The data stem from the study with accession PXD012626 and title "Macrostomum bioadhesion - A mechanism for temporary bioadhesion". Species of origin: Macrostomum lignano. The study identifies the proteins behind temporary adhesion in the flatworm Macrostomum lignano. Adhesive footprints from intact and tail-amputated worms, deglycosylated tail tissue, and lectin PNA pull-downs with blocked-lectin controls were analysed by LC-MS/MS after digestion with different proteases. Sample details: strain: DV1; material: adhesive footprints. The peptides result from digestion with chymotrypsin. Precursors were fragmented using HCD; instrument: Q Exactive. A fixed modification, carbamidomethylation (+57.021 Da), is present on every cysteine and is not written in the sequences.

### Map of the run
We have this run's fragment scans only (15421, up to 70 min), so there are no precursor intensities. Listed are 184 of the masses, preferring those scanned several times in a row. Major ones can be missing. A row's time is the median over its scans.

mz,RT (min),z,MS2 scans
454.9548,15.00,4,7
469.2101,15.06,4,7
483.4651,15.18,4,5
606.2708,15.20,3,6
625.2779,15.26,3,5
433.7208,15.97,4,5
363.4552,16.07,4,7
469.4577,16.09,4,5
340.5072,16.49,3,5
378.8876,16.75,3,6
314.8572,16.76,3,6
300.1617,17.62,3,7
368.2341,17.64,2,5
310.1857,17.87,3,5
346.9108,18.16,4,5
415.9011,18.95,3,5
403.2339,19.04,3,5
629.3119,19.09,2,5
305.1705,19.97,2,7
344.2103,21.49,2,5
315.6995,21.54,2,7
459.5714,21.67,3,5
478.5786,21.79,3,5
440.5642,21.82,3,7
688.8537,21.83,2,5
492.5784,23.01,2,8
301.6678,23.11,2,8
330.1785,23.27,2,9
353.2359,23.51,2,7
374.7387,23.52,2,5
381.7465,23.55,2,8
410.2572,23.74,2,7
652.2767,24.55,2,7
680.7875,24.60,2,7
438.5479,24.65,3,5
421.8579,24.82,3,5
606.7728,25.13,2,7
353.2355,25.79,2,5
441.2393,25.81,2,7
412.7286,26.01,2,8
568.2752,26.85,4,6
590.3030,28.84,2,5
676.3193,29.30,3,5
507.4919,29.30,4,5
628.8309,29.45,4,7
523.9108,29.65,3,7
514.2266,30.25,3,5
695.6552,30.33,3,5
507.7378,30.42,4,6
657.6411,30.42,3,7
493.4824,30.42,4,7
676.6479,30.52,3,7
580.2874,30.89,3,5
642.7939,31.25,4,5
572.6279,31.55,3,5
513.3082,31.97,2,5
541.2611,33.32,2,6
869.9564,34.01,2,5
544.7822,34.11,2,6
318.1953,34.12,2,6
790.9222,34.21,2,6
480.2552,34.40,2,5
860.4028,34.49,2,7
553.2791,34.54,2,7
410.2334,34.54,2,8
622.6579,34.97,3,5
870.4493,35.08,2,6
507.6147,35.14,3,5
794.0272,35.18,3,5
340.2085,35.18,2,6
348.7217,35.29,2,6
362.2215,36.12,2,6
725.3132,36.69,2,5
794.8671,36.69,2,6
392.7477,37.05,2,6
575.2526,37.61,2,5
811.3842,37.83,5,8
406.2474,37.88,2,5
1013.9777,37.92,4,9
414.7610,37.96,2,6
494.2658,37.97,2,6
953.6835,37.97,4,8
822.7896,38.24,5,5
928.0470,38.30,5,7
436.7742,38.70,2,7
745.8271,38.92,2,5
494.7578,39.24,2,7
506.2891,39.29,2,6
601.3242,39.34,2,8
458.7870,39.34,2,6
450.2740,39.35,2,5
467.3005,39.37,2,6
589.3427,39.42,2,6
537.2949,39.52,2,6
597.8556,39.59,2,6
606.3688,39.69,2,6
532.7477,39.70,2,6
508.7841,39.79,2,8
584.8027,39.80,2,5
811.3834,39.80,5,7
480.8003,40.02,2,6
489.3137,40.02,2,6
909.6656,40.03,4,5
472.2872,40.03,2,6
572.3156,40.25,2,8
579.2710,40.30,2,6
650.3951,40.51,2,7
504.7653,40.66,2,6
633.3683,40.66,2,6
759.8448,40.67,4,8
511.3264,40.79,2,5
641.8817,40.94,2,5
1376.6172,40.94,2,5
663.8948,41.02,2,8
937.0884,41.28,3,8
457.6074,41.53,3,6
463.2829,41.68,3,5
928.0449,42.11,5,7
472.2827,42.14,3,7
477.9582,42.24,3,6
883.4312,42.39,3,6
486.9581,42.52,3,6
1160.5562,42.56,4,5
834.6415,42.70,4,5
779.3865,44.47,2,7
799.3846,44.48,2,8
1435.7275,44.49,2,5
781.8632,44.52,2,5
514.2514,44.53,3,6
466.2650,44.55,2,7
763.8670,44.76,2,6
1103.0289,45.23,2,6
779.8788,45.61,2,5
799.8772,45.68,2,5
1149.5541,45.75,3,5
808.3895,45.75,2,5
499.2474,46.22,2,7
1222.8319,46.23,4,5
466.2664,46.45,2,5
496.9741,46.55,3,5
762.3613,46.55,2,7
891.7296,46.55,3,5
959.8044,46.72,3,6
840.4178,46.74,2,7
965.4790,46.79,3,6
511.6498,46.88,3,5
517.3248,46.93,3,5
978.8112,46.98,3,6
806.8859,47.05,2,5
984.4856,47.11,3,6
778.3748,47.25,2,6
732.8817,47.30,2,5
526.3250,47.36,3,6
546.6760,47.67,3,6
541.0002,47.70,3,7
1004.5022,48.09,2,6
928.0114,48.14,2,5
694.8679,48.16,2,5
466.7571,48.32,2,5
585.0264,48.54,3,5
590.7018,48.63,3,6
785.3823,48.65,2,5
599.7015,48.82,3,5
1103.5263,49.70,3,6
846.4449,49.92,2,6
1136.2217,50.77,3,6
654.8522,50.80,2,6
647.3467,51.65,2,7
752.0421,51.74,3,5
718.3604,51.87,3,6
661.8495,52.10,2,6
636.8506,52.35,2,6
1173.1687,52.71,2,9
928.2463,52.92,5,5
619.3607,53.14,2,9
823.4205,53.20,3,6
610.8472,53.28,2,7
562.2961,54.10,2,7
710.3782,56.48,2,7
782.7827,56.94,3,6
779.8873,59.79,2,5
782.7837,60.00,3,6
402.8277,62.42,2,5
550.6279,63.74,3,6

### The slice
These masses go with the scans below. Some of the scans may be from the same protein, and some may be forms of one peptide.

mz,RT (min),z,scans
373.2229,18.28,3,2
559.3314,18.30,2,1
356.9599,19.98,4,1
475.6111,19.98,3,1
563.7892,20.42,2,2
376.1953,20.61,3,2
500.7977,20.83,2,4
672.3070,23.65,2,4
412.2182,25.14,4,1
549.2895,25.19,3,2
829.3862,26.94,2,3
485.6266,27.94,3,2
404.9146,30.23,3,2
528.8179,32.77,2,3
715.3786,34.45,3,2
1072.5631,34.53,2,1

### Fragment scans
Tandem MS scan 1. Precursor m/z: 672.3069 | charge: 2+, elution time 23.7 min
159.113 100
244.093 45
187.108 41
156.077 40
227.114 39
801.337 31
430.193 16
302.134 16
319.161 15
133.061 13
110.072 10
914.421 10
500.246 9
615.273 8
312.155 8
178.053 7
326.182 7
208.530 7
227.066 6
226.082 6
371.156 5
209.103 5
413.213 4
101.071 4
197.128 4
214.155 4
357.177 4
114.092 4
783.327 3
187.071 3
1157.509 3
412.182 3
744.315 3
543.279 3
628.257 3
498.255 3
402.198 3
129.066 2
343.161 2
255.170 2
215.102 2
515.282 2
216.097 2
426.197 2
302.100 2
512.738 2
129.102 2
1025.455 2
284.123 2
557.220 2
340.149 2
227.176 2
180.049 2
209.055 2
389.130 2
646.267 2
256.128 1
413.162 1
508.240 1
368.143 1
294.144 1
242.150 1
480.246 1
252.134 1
Assignments: 156.077 y1; 227.114 y2; 326.182 y3; 413.213 y4; 500.246 y5; 615.273 y6; 744.315 y7; 801.337 y8; 914.421 y9; 1157.509 y11; 187.108 b2; 302.134 b3; 430.193 b4; 543.279 b5; 209.103 y2-H2O; 783.327 y8-H2O; 1025.455 y10-NH3; 512.738 y10-H2O++; 284.123 b3-H2O; 412.182 b4-H2O; 413.162 b4-NH3; 159.113 a2; 402.198 a4; 515.282 a5; 187.071 internal-GE; 214.155 internal-QI-CO; 215.102 internal-VD; 216.097 internal-DQ-CO; 242.150 internal-QI; 244.093 internal-DQ; 302.100 internal-GED; 343.161 internal-VDQ; 357.177 internal-DQI; 389.130 internal-GEDS; 101.071 Imm-Q; 110.072 Imm-H
Rank 1: SVDQIGEDSSVAH
Posterior probability: 0.99
Source protein: Vitellogenin domain-containing protein (A0A1I8JCU4)

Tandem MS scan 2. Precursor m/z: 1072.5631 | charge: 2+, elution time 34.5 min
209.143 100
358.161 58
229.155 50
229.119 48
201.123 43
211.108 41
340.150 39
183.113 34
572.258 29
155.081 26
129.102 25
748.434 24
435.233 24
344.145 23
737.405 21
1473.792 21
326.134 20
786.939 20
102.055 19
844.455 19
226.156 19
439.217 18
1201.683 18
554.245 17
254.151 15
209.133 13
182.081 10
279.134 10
Assignments: 182.081 y1; 279.134 y2; 435.233 y3; 748.434 y6; 1201.683 y10; 1473.792 y13; 737.405 y13++; 786.939 y14++; 844.455 y15++; 229.119 b2; 358.161 b3; 572.258 b5; 211.108 b2-H2O; 340.150 b3-H2O; 439.217 b4-H2O; 554.245 b5-H2O; 102.055 a1; 201.123 a2; 226.156 internal-PK; 326.134 internal-EVD-H2O; 344.145 internal-EVD
Rank 1: EVEVDVSGQEPKVTIVRPY
Posterior probability: 0.99
Source protein: Vitellogenin domain-containing protein (A0A1I8JCU4)

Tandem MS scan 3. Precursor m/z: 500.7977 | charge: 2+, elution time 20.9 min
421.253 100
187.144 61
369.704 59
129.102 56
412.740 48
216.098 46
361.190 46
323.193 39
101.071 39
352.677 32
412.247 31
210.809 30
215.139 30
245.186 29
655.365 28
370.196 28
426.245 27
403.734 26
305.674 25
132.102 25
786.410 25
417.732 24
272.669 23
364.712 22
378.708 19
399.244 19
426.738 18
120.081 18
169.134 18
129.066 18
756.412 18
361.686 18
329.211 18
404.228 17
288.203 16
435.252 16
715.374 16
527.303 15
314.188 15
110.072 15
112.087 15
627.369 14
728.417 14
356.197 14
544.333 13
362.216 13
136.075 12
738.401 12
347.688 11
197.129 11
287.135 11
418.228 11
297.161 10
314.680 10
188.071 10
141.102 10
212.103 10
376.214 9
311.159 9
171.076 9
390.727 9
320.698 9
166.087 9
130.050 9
Assignments: 132.102 y1; 245.186 y2; 399.244 b3; 527.303 b4; 655.365 b5; 756.412 b6; 378.708 b6++; 435.252 b7++; 738.401 b6-H2O; 369.704 b6-H2O++; 370.196 b6-NH3++; 426.245 b7-H2O++; 426.738 b7-NH3++; 627.369 a5; 728.417 a6; 101.071 Imm-Q; 112.087 Imm-R-NH3
Rank 1: RKNQQTLL
Posterior probability: 0.80
Other contenders: other, probability 0.20
Source protein: Vitellogenin domain-containing protein (A0A1I8JCU4), if the peptide is right

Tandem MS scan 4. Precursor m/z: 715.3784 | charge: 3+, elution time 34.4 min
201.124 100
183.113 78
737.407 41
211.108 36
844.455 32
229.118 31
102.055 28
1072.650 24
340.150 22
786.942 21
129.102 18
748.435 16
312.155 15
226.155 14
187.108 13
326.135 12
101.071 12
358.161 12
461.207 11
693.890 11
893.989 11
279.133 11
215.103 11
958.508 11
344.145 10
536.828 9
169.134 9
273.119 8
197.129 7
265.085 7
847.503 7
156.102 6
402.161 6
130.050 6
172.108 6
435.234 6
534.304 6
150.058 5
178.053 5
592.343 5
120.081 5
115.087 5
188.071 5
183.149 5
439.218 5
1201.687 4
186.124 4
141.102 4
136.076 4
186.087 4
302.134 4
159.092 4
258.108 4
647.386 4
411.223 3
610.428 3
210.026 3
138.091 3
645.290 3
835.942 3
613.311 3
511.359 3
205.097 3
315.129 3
Same neutral mass as scan 2, in a different charge state and at about the same time. Recurring here: scan 2's b3, y2, y3, y6, y10, y13++, y14++ and y15++.
Assignments: 279.133 y2; 435.234 y3; 534.304 y4; 647.386 y5; 748.435 y6; 847.503 y7; 1072.650 y9; 536.828 y9++; 1201.687 y10; 693.890 y12++; 737.407 y13++; 786.942 y14++; 844.455 y15++; 893.989 y16++; 958.508 y17++; 229.118 b2; 358.161 b3; 592.343 y10-H2O++; 835.942 y15-NH3++; 211.108 b2-H2O; 340.150 b3-H2O; 439.218 b4-H2O; 102.055 a1; 201.124 a2; 186.087 internal-GQ; 187.108 internal-VS; 215.103 internal-VD; 226.155 internal-PK; 258.108 internal-QE; 273.119 internal-SGQ; 302.134 internal-DVS; 315.129 internal-GQE; 326.135 internal-EVD-H2O; 344.145 internal-EVD; 402.161 internal-SGQE; 101.071 Imm-Q; 136.076 Imm-Y
Rank 1: EVEVDVSGQEPKVTIVRPY
Posterior probability: 0.99
Source protein: Vitellogenin domain-containing protein (A0A1I8JCU4)

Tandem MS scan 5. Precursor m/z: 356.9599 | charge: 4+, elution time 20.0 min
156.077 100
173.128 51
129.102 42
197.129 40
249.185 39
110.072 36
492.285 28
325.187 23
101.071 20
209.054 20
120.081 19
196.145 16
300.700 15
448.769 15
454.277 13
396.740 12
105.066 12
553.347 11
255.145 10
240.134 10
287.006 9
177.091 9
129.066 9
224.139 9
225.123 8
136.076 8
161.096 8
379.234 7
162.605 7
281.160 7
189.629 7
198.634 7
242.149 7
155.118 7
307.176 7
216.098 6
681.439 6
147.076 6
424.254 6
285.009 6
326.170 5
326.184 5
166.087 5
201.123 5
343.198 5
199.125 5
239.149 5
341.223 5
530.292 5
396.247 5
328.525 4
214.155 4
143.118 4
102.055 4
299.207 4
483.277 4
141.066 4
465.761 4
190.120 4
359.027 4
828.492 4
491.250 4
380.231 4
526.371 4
Assignments: 156.077 y1; 255.145 y2; 326.184 y3; 454.277 y4; 553.347 y5; 681.439 y6; 341.223 y6++; 448.769 y8++; 492.285 y9++; 328.525 y9+++; 242.149 b2; 343.198 b3; 396.740 y7-NH3++; 483.277 y9-H2O++; 224.139 b2-H2O; 225.123 b2-NH3; 325.187 b3-H2O; 326.170 b3-NH3; 424.254 b4-H2O; 101.071 a1; 214.155 a2; 173.128 internal-TV-CO; 201.123 internal-TV; 216.098 internal-SQ; 299.207 internal-VKA; 110.072 Imm-H
Rank 1: QLTVSSQKVKAVH
Posterior probability: 0.99
Source protein: Vitellogenin domain-containing protein (A0A1I8JCU4)

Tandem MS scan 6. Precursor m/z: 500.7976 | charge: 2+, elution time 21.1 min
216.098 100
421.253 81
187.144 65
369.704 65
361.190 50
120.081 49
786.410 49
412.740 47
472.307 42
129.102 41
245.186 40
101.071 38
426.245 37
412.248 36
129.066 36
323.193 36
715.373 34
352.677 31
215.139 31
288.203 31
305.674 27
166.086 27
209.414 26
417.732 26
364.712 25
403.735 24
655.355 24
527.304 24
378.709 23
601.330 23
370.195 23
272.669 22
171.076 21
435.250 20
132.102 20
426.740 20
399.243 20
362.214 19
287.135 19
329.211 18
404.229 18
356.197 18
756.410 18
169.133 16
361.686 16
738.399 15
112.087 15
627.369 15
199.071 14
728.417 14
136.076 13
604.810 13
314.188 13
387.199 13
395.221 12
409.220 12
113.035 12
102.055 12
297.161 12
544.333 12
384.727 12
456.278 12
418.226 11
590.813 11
Assignments: 132.102 y1; 245.186 y2; 399.243 b3; 527.304 b4; 756.410 b6; 378.709 b6++; 435.250 b7++; 456.278 y4-H2O; 738.399 b6-H2O; 369.704 b6-H2O++; 370.195 b6-NH3++; 426.245 b7-H2O++; 426.740 b7-NH3++; 728.417 a6; 101.071 Imm-Q; 112.087 Imm-R-NH3
Rank 1: RKNQQTLL
Posterior probability: 0.85
Other contenders: other, probability 0.15
Source protein: Vitellogenin domain-containing protein (A0A1I8JCU4)

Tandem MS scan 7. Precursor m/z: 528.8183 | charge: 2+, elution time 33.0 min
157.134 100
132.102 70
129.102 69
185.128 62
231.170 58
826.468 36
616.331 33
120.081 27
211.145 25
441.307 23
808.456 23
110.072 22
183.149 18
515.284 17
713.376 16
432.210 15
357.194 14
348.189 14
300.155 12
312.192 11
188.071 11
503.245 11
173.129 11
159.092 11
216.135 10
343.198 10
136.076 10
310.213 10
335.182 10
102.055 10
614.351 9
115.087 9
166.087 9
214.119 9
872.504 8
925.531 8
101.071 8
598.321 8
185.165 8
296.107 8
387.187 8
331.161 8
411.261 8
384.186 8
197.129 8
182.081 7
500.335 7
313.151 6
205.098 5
Assignments: 132.102 y1; 231.170 y2; 441.307 y4; 872.504 y8; 185.128 b2; 300.155 b3; 387.187 b4; 515.284 b5; 616.331 b6; 713.376 b7; 357.194 b7++; 826.468 b8; 925.531 b9; 598.321 b6-H2O; 348.189 b7-H2O++; 808.456 b8-H2O; 157.134 a2; 183.149 internal-PI-CO; 211.145 internal-PI; 216.135 internal-SK; 310.213 internal-PIV; 312.192 internal-TPI; 313.151 internal-DSK-H2O; 331.161 internal-DSK; 411.261 internal-TPIV; 432.210 internal-DSKT
Rank 1: LADSKTPIVL
Posterior probability: 0.99
Source protein: Vitellogenin domain-containing protein (A0A1I8JCU4)

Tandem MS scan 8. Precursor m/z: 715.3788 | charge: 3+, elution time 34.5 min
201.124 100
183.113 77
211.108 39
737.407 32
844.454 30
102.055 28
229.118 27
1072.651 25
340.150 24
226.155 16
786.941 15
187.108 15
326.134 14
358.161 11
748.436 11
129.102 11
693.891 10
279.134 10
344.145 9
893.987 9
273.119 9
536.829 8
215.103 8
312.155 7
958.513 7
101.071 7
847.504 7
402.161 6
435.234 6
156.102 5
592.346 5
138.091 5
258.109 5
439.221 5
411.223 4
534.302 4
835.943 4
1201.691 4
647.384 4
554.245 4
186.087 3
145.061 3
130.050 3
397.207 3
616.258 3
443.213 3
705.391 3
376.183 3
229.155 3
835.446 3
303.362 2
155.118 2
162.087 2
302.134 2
Same precursor as scan 4 and at about the same time. Shared peaks include that scan's y9++, y10, y12++, y13++, y14++, y15++, y16++ and y17++.
Assignments: 279.134 y2; 435.234 y3; 534.302 y4; 647.384 y5; 748.436 y6; 847.504 y7; 1072.651 y9; 536.829 y9++; 1201.691 y10; 693.891 y12++; 737.407 y13++; 786.941 y14++; 844.454 y15++; 893.987 y16++; 958.513 y17++; 229.118 b2; 358.161 b3; 592.346 y10-H2O++; 835.446 y15-H2O++; 835.943 y15-NH3++; 211.108 b2-H2O; 340.150 b3-H2O; 439.221 b4-H2O; 554.245 b5-H2O; 102.055 a1; 201.124 a2; 145.061 internal-SG; 186.087 internal-GQ; 187.108 internal-VS; 215.103 internal-VD; 226.155 internal-PK; 258.109 internal-QE; 273.119 internal-SGQ; 302.134 internal-DVS; 326.134 internal-EVD-H2O; 344.145 internal-EVD; 402.161 internal-SGQE; 443.213 internal-VEVD; 101.071 Imm-Q
Rank 1: EVEVDVSGQEPKVTIVRPY
Posterior probability: 0.99
Source protein: Vitellogenin domain-containing protein (A0A1I8JCU4)

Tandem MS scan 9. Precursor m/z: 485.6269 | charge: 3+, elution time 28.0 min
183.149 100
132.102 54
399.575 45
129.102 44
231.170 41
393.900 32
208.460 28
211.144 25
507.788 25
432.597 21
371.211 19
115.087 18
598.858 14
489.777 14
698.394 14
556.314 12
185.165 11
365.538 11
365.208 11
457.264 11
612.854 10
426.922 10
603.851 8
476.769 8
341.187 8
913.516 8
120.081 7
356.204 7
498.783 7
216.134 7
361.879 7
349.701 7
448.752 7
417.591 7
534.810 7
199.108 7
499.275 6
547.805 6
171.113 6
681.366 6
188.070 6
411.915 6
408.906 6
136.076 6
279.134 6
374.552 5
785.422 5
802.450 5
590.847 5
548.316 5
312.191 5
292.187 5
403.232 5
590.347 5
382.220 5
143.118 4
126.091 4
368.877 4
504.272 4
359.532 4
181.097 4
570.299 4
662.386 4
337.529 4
Against scan 7, the neutral mass is about 398.24 Da heavier. Recurring here: scan 7's y1 and y2. Moved by the same mass, divided by the ion's charge: that scan's b3 to 698.394 (b6 here), b4 to 785.422 (b7 here), b5 to 913.516 (b8 here), b7++ to 556.314 (b10++ here).
Assignments: 132.102 y1; 231.170 y2; 292.187 b5++; 698.394 b6; 349.701 b6++; 785.422 b7; 913.516 b8; 457.264 b8++; 507.788 b9++; 556.314 b10++; 612.854 b11++; 662.386 b12++; 382.220 b3-NH3; 681.366 b6-NH3; 341.187 b6-NH3++; 448.752 b8-NH3++; 498.783 b9-H2O++; 499.275 b9-NH3++; 547.805 b10-NH3++; 603.851 b11-H2O++; 312.191 internal-TPI
Rank 1: KNRLADSKTPIVL
Posterior probability: 0.99
Source protein: Vitellogenin domain-containing protein (A0A1I8JCU4)

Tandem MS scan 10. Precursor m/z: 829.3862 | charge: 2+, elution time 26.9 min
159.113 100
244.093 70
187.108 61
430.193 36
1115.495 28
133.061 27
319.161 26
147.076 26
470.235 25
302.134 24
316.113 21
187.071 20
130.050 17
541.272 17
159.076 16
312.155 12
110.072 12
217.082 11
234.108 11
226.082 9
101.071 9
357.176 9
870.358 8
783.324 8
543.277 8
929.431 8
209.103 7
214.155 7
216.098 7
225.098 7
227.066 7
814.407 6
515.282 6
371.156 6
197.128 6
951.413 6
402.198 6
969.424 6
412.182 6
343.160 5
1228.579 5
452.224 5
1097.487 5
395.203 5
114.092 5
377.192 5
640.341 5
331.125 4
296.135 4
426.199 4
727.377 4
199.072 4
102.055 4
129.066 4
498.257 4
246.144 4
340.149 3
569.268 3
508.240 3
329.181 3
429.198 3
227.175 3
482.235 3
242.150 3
Relative to scan 1, the neutral mass is about 314.16 Da heavier. The peaks in common include scan 1's b2, b3, b4 and b5. Shifted by that mass: that scan's y1 to 470.235 (y4 here), y2 to 541.272 (y5 here), y3 to 640.341 (y6 here), y4 to 727.377 (y7 here), y5 to 814.407 (y8 here).
Assignments: 147.076 y1; 246.144 y2; 470.235 y4; 541.272 y5; 640.341 y6; 727.377 y7; 814.407 y8; 929.431 y9; 1115.495 y11; 1228.579 y12; 187.108 b2; 302.134 b3; 430.193 b4; 543.277 b5; 129.066 y1-H2O; 130.050 y1-NH3; 452.224 y4-H2O; 1097.487 y11-H2O; 412.182 b4-H2O; 159.113 a2; 402.198 a4; 515.282 a5; 159.076 internal-GE-CO; 187.071 internal-GE; 209.103 internal-AH; 214.155 internal-QI-CO; 216.098 internal-DQ-CO; 225.098 internal-HS; 242.150 internal-QI; 244.093 internal-DQ; 296.135 internal-AHS; 343.160 internal-VDQ; 357.176 internal-DQI; 395.203 internal-SVAH; 101.071 Imm-Q; 102.055 Imm-E; 110.072 Imm-H
Rank 1: SVDQIGEDSSVAHSVQ
Posterior probability: 0.99
Source protein: Vitellogenin domain-containing protein (A0A1I8JCU4)

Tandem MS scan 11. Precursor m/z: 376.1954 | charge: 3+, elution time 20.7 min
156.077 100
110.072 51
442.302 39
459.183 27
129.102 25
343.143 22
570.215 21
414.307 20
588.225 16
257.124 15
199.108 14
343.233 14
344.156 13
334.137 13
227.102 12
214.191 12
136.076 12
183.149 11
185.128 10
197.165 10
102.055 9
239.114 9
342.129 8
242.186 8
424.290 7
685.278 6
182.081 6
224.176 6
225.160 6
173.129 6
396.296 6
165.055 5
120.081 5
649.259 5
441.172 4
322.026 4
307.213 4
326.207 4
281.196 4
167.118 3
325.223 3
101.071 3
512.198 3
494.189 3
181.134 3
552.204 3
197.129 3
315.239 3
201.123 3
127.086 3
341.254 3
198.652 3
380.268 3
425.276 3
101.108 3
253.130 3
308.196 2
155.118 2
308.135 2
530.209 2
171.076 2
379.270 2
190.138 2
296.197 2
Assignments: 156.077 y1; 257.124 y2; 344.156 y3; 459.183 y4; 588.225 y5; 685.278 y6; 343.143 y6++; 242.186 b2; 343.233 b3; 442.302 b4; 239.114 y2-H2O; 441.172 y4-H2O; 570.215 y5-H2O; 334.137 y6-H2O++; 224.176 b2-H2O; 225.160 b2-NH3; 325.223 b3-H2O; 326.207 b3-NH3; 424.290 b4-H2O; 425.276 b4-NH3; 101.108 a1; 214.191 a2; 315.239 a3; 414.307 a4; 173.129 internal-TV-CO; 197.129 internal-VP; 199.108 internal-PE-CO; 201.123 internal-TV; 227.102 internal-PE; 342.129 internal-PED; 530.209 internal-PEDST; 102.055 Imm-E; 110.072 Imm-H
Rank 1: KITVPEDSTH
Posterior probability: 0.99
Source protein: Vitellogenin domain-containing protein (A0A1I8JCU4)

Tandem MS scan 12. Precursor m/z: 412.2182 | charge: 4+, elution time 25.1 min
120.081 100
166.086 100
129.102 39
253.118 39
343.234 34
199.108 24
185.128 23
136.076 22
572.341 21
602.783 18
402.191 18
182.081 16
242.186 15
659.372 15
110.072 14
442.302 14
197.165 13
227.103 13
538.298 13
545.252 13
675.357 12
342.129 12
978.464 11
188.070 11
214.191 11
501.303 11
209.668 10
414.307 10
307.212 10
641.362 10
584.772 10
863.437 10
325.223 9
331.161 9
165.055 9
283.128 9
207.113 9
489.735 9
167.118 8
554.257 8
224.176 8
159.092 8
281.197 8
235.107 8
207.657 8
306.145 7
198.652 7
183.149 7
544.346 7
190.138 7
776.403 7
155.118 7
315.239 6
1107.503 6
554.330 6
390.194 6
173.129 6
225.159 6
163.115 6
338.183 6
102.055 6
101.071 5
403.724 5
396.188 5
Compared with scan 11, this peptide measures about 519.28 Da heavier. The peaks in common include that scan's b2, b3 and b4. Shifted by that mass: that scan's y1 to 675.357 (y5 here), y2 to 776.403 (y6 here), y3 to 863.437 (y7 here), y4 to 978.464 (y8 here), y5 to 1107.503 (y9 here).
Assignments: 182.081 y1; 283.128 y2; 538.298 y4; 675.357 y5; 338.183 y5++; 776.403 y6; 863.437 y7; 978.464 y8; 489.735 y8++; 1107.503 y9; 554.257 y9++; 602.783 y10++; 402.191 y10+++; 242.186 b2; 343.234 b3; 442.302 b4; 545.252 y9-H2O++; 224.176 b2-H2O; 225.159 b2-NH3; 325.223 b3-H2O; 163.115 b3-H2O++; 214.191 a2; 315.239 a3; 414.307 a4; 342.129 internal-PED; 102.055 Imm-E; 110.072 Imm-H; 136.076 Imm-Y
Rank 1: KITVPEDSTHRVTY
Posterior probability: 0.99
Source protein: Vitellogenin domain-containing protein (A0A1I8JCU4)

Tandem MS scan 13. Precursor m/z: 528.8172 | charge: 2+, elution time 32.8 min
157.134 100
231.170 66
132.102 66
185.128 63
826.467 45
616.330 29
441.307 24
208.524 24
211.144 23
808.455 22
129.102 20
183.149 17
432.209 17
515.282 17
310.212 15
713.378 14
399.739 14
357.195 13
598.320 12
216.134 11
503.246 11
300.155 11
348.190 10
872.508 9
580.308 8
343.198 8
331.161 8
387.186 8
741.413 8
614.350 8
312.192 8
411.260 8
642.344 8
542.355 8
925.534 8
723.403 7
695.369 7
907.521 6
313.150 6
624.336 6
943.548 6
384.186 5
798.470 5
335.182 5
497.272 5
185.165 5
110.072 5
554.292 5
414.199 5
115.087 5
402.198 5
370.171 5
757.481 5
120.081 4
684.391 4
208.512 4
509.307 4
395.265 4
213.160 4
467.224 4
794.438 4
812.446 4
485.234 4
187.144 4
Same precursor as scan 7 and at about the same time. Shared peaks include that scan's b7, b7++, b8, b9, y1, y2, y4 and y8.
Assignments: 132.102 y1; 231.170 y2; 441.307 y4; 542.355 y5; 757.481 y7; 872.508 y8; 943.548 y9; 185.128 b2; 300.155 b3; 387.186 b4; 515.282 b5; 616.330 b6; 713.378 b7; 357.195 b7++; 826.467 b8; 925.534 b9; 213.160 y2-H2O; 497.272 b5-H2O; 598.320 b6-H2O; 695.369 b7-H2O; 348.190 b7-H2O++; 808.455 b8-H2O; 907.521 b9-H2O; 157.134 a2; 798.470 a8; 183.149 internal-PI-CO; 211.144 internal-PI; 216.134 internal-SK; 310.212 internal-PIV; 312.192 internal-TPI; 313.150 internal-DSK-H2O; 331.161 internal-DSK; 402.198 internal-ADSK; 411.260 internal-TPIV; 432.209 internal-DSKT
Rank 1: LADSKTPIVL
Posterior probability: 0.99
Source protein: Vitellogenin domain-containing protein (A0A1I8JCU4)

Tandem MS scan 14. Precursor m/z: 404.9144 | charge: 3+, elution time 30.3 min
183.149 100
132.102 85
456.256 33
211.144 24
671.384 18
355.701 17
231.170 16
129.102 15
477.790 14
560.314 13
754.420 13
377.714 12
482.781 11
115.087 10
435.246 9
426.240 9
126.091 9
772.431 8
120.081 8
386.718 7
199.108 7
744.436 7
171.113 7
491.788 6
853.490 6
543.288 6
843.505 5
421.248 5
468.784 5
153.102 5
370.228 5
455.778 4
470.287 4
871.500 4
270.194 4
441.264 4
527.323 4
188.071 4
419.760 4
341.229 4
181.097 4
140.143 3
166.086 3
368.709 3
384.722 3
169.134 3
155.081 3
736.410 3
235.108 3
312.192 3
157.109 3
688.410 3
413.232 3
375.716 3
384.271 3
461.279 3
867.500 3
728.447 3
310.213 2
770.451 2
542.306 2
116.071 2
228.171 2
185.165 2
Against scan 7, this peptide measures about 156.10 Da heavier. Recurring here: scan 7's y1 and y2. Moved by the same mass: that scan's b2 to 341.229 (b3 here), b3 to 456.256 (b4 here), b4 to 543.288 (b5 here), b5 to 671.384 (b6 here), b6 to 772.431 (b7 here).
Assignments: 132.102 y1; 231.170 y2; 270.194 b2; 341.229 b3; 456.256 b4; 543.288 b5; 671.384 b6; 772.431 b7; 386.718 b7++; 435.246 b8++; 491.788 b9++; 754.420 b7-H2O; 377.714 b7-H2O++; 426.240 b8-H2O++; 482.781 b9-H2O++; 744.436 a7; 171.113 internal-TP-CO; 181.097 internal-TP-H2O; 183.149 internal-PI-CO; 199.108 internal-TP; 211.144 internal-PI; 310.213 internal-PIV; 312.192 internal-TPI
Rank 1: RLADSKTPIVL
Posterior probability: 0.99
Source protein: Vitellogenin domain-containing protein (A0A1I8JCU4)

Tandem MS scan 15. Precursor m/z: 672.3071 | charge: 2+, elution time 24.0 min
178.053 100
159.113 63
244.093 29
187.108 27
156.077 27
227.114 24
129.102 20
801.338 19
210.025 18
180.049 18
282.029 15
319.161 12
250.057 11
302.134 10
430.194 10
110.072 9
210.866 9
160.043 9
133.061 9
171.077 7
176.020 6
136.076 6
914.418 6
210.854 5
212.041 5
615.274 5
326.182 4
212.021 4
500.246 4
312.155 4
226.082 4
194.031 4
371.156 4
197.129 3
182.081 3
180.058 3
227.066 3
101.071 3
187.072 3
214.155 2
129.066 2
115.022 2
Same precursor as scan 1 and at about the same time. The peaks in common include scan 1's b4, y1, y2, y3, y5, y6, y8 and y9.
Assignments: 156.077 y1; 227.114 y2; 326.182 y3; 500.246 y5; 615.274 y6; 801.338 y8; 914.418 y9; 187.108 b2; 302.134 b3; 430.194 b4; 159.113 a2; 101.071 Imm-Q; 110.072 Imm-H
Rank 1: SVDQIGEDSSVAH
Posterior probability: 0.99
Source protein: Vitellogenin domain-containing protein (A0A1I8JCU4)

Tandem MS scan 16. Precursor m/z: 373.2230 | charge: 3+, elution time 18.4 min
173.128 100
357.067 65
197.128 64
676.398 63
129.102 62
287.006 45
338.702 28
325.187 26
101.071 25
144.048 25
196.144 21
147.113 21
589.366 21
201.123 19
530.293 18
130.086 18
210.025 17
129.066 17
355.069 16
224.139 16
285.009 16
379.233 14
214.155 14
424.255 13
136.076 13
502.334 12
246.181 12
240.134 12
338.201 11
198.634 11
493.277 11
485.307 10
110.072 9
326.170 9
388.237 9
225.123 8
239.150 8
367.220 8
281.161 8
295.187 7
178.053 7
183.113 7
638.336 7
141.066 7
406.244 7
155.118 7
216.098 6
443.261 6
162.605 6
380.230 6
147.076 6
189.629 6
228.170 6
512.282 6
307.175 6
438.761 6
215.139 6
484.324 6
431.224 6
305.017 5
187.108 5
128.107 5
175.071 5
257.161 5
Relative to scan 5, the neutral mass is about 307.16 Da lighter. Moved by the same mass, divided by the ion's charge: scan 5's y4 to 147.113 (y1 here), y5 to 246.181 (y2 here), y8++ to 295.187 (y5++ here), y9++ to 338.702 (y6++ here).
Assignments: 147.113 y1; 246.181 y2; 502.334 y4; 589.366 y5; 295.187 y5++; 676.398 y6; 338.702 y6++; 388.237 y7++; 438.761 y8++; 129.102 y1-H2O; 130.086 y1-NH3; 228.170 y2-H2O; 484.324 y4-H2O; 485.307 y4-NH3; 379.233 y7-H2O++; 224.139 b2-H2O; 225.123 b2-NH3; 325.187 b3-H2O; 326.170 b3-NH3; 424.255 b4-H2O; 101.071 a1; 214.155 a2; 367.220 prec-H2O+++; 431.224 internal-SSQK; 443.261 internal-SQKV
Rank 1: QLTVSSQKVK
Posterior probability: 0.99
Source protein: Vitellogenin domain-containing protein (A0A1I8JCU4)

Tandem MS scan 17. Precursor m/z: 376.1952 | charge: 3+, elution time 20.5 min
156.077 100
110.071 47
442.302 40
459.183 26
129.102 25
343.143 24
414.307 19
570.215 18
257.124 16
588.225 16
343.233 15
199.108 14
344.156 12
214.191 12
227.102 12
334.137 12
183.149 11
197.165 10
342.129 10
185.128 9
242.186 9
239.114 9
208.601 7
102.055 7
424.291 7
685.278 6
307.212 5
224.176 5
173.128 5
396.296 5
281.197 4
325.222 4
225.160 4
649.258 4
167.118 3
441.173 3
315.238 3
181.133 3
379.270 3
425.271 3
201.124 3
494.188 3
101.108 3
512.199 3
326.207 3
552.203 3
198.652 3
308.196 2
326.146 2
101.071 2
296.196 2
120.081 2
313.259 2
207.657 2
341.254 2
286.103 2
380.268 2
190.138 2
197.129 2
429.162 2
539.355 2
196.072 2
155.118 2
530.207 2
The same precursor as scan 11 and at about the same time. Recurring here: that scan's b4, y1, y2, y3, y4, y5, y6 and y6++.
Assignments: 156.077 y1; 257.124 y2; 344.156 y3; 459.183 y4; 588.225 y5; 685.278 y6; 343.143 y6++; 242.186 b2; 343.233 b3; 442.302 b4; 539.355 b5; 239.114 y2-H2O; 326.146 y3-H2O; 441.173 y4-H2O; 570.215 y5-H2O; 334.137 y6-H2O++; 224.176 b2-H2O; 225.160 b2-NH3; 325.222 b3-H2O; 326.207 b3-NH3; 424.291 b4-H2O; 425.271 b4-NH3; 101.108 a1; 214.191 a2; 315.238 a3; 414.307 a4; 173.128 internal-TV-CO; 197.129 internal-VP; 199.108 internal-PE-CO; 201.124 internal-TV; 227.102 internal-PE; 342.129 internal-PED; 429.162 internal-PEDS; 530.207 internal-PEDST; 102.055 Imm-E; 110.071 Imm-H
Rank 1: KITVPEDSTH
Posterior probability: 0.99
Source protein: Vitellogenin domain-containing protein (A0A1I8JCU4)

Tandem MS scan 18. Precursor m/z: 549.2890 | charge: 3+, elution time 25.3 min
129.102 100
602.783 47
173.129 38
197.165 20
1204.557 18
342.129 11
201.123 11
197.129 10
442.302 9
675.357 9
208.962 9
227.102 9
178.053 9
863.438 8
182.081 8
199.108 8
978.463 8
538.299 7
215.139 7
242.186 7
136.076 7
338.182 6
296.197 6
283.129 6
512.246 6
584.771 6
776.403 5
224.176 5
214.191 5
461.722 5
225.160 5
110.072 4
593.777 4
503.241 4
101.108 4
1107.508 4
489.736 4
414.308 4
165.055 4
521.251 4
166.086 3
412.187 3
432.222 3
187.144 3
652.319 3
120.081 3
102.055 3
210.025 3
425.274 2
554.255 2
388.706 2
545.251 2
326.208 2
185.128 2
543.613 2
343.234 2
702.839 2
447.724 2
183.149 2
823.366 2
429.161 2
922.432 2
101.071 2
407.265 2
The same neutral mass as scan 12, in a different charge state and at about the same time. Shared peaks include scan 12's y5++, y6, y7, y8, y8++, y9, y9++ and y10++.
Assignments: 182.081 y1; 283.129 y2; 538.299 y4; 675.357 y5; 338.182 y5++; 776.403 y6; 388.706 y6++; 863.438 y7; 432.222 y7++; 978.463 y8; 489.736 y8++; 1107.508 y9; 554.255 y9++; 1204.557 y10; 602.783 y10++; 652.319 y11++; 702.839 y12++; 242.186 b2; 343.234 b3; 442.302 b4; 545.251 y9-H2O++; 593.777 y10-H2O++; 224.176 b2-H2O; 225.160 b2-NH3; 326.208 b3-NH3; 425.274 b4-NH3; 101.108 a1; 214.191 a2; 414.308 a4; 543.613 prec-NH3+++; 173.129 internal-TV-CO; 187.144 internal-IT-CO; 197.129 internal-VP; 199.108 internal-PE-CO; 201.123 internal-TV; 215.139 internal-IT; 227.102 internal-PE; 342.129 internal-PED; 429.161 internal-PEDS; 102.055 Imm-E; 110.072 Imm-H; 136.076 Imm-Y
Rank 1: KITVPEDSTHRVTY
Posterior probability: 0.99
Source protein: Vitellogenin domain-containing protein (A0A1I8JCU4)

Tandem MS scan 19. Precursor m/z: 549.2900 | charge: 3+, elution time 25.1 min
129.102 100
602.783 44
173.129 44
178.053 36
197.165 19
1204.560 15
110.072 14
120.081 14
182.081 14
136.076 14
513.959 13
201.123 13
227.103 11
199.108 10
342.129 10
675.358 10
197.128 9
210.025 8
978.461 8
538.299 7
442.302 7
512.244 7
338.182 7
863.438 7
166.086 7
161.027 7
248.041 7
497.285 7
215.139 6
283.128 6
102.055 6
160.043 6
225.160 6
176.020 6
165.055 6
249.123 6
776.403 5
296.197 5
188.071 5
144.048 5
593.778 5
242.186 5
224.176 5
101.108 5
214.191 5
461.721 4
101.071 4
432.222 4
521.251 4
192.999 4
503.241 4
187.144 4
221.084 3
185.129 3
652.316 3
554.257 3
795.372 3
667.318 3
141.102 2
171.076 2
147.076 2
Same precursor as scan 18 and at about the same time. Recurring here: scan 18's y6, y7, y7++, y8, y9++, y10, y10++ and y11++.
Assignments: 182.081 y1; 283.128 y2; 538.299 y4; 675.358 y5; 338.182 y5++; 776.403 y6; 863.438 y7; 432.222 y7++; 978.461 y8; 554.257 y9++; 1204.560 y10; 602.783 y10++; 652.316 y11++; 242.186 b2; 442.302 b4; 593.778 y10-H2O++; 224.176 b2-H2O; 225.160 b2-NH3; 101.108 a1; 214.191 a2; 342.129 internal-PED; 102.055 Imm-E; 110.072 Imm-H; 136.076 Imm-Y
Rank 1: KITVPEDSTHRVTY
Posterior probability: 0.99
Source protein: Vitellogenin domain-containing protein (A0A1I8JCU4)

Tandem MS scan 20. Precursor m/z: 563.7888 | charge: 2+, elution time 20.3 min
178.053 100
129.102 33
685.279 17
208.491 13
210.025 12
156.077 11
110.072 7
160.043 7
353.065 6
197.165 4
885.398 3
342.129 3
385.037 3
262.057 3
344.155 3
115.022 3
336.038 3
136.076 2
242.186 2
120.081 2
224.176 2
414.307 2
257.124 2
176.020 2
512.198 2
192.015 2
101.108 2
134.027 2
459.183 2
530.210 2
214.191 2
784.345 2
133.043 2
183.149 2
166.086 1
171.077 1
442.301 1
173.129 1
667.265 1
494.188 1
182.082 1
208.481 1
The same neutral mass as scan 17, at another charge and at about the same time. Shared peaks include scan 17's b2, b4, y1, y2, y3, y4 and y6.
Assignments: 156.077 y1; 257.124 y2; 344.155 y3; 459.183 y4; 685.279 y6; 784.345 y7; 885.398 y8; 242.186 b2; 442.301 b4; 667.265 y6-H2O; 224.176 b2-H2O; 101.108 a1; 214.191 a2; 414.307 a4; 342.129 internal-PED; 530.210 internal-PEDST; 110.072 Imm-H
Rank 1: KITVPEDSTH
Posterior probability: 0.99
Source protein: Vitellogenin domain-containing protein (A0A1I8JCU4)

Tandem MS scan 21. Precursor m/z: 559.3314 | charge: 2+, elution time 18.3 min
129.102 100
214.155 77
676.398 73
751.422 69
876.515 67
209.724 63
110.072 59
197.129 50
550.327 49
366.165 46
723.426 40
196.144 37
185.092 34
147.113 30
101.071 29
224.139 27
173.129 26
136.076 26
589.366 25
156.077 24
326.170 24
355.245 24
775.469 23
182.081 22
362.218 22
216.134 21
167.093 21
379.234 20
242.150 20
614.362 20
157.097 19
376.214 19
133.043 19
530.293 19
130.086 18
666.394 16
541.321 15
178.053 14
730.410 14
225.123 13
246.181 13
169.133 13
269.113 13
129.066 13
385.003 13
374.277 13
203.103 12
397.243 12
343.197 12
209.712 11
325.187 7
Same neutral mass as scan 16, at another charge and at about the same time. Shared peaks include that scan's y1, y2, y5 and y6.
Assignments: 147.113 y1; 246.181 y2; 374.277 y3; 589.366 y5; 676.398 y6; 775.469 y7; 876.515 y8; 242.150 b2; 343.197 b3; 129.102 y1-H2O; 130.086 y1-NH3; 379.234 y7-H2O++; 224.139 b2-H2O; 225.123 b2-NH3; 325.187 b3-H2O; 326.170 b3-NH3; 101.071 a1; 214.155 a2; 550.327 prec-H2O++
Rank 1: QLTVSSQKVK
Posterior probability: 0.99
Source protein: Vitellogenin domain-containing protein (A0A1I8JCU4)

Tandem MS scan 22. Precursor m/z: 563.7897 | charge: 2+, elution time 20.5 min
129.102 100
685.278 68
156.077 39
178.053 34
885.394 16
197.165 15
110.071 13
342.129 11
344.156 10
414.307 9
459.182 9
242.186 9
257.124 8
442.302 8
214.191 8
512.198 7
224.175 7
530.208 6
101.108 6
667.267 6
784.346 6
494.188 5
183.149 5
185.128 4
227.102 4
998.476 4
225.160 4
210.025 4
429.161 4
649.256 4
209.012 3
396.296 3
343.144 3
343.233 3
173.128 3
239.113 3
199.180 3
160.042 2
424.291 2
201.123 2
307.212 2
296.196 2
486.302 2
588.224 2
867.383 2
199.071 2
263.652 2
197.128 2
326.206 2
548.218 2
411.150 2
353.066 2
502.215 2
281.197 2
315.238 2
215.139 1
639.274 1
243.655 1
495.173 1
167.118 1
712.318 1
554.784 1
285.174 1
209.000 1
Same neutral mass as scan 11, at another charge and at about the same time. Shared peaks include scan 11's b4, y1, y2, y3, y4, y5, y6 and y6++.
Assignments: 156.077 y1; 257.124 y2; 344.156 y3; 459.182 y4; 588.224 y5; 685.278 y6; 343.144 y6++; 784.346 y7; 885.394 y8; 998.476 y9; 242.186 b2; 343.233 b3; 442.302 b4; 239.113 y2-H2O; 667.267 y6-H2O; 867.383 y8-H2O; 224.175 b2-H2O; 225.160 b2-NH3; 326.206 b3-NH3; 424.291 b4-H2O; 101.108 a1; 214.191 a2; 315.238 a3; 414.307 a4; 554.784 prec-H2O++; 173.128 internal-TV-CO; 197.128 internal-VP; 201.123 internal-TV; 215.139 internal-IT; 227.102 internal-PE; 342.129 internal-PED; 429.161 internal-PEDS; 530.208 internal-PEDST; 110.071 Imm-H
Rank 1: KITVPEDSTH
Posterior probability: 0.99
Source protein: Vitellogenin domain-containing protein (A0A1I8JCU4)

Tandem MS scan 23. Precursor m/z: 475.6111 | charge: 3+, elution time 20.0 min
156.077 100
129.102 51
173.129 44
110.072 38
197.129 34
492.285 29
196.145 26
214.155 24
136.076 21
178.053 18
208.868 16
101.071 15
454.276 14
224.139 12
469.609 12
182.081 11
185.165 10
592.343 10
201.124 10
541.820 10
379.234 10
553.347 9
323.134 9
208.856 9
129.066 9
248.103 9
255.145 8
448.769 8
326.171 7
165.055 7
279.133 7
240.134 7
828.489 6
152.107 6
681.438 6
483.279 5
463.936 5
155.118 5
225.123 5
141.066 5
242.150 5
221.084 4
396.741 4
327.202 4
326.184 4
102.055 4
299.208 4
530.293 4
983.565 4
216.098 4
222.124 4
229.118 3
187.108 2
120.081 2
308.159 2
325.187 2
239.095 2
Same neutral mass as scan 5, at another charge and at about the same time. Recurring here: that scan's y1, y2, y3, y4, y5, y6, y8++ and y9++.
Assignments: 156.077 y1; 255.145 y2; 326.184 y3; 454.276 y4; 553.347 y5; 681.438 y6; 448.769 y8++; 983.565 y9; 492.285 y9++; 541.820 y10++; 592.343 y11++; 242.150 b2; 396.741 y7-NH3++; 483.279 y9-H2O++; 224.139 b2-H2O; 225.123 b2-NH3; 325.187 b3-H2O; 326.171 b3-NH3; 101.071 a1; 214.155 a2; 469.609 prec-H2O+++; 173.129 internal-TV-CO; 187.108 internal-VS; 201.124 internal-TV; 216.098 internal-SQ; 299.208 internal-VKA; 110.072 Imm-H
Rank 1: QLTVSSQKVKAVH
Posterior probability: 0.99
Source protein: Vitellogenin domain-containing protein (A0A1I8JCU4)

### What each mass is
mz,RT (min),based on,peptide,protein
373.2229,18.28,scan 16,QLTVSSQKVK,Vitellogenin domain-containing protein (A0A1I8JCU4)
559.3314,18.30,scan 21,QLTVSSQKVK,Vitellogenin domain-containing protein (A0A1I8JCU4)
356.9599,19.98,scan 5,QLTVSSQKVKAVH,Vitellogenin domain-containing protein (A0A1I8JCU4)
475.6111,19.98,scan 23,QLTVSSQKVKAVH,Vitellogenin domain-containing protein (A0A1I8JCU4)
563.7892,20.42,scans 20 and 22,KITVPEDSTH,Vitellogenin domain-containing protein (A0A1I8JCU4)
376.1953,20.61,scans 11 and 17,KITVPEDSTH,Vitellogenin domain-containing protein (A0A1I8JCU4)
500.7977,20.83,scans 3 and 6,RKNQQTLL,Vitellogenin domain-containing protein (A0A1I8JCU4)
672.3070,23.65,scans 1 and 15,SVDQIGEDSSVAH,Vitellogenin domain-containing protein (A0A1I8JCU4)
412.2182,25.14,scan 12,KITVPEDSTHRVTY,Vitellogenin domain-containing protein (A0A1I8JCU4)
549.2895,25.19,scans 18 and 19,KITVPEDSTHRVTY,Vitellogenin domain-containing protein (A0A1I8JCU4)
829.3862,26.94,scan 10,SVDQIGEDSSVAHSVQ,Vitellogenin domain-containing protein (A0A1I8JCU4)
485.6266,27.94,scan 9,KNRLADSKTPIVL,Vitellogenin domain-containing protein (A0A1I8JCU4)
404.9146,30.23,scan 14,RLADSKTPIVL,Vitellogenin domain-containing protein (A0A1I8JCU4)
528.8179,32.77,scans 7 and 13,LADSKTPIVL,Vitellogenin domain-containing protein (A0A1I8JCU4)
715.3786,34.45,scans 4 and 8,EVEVDVSGQEPKVTIVRPY,Vitellogenin domain-containing protein (A0A1I8JCU4)
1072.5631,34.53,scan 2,EVEVDVSGQEPKVTIVRPY,Vitellogenin domain-containing protein (A0A1I8JCU4)

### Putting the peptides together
- Scans 1, 2, 4, 5, 6, 7, 8, 9, 10, 11, 12, 13, 14, 15, 16, 17, 18, 19, 20, 21, 22 and 23: 11 peptides of Vitellogenin domain-containing protein (A0A1I8JCU4). These scans cover residues 1881-1909, 1926-1947, 1971-1983 and 1989-2007 of its 2081 residues. Scan 3 may belong here too.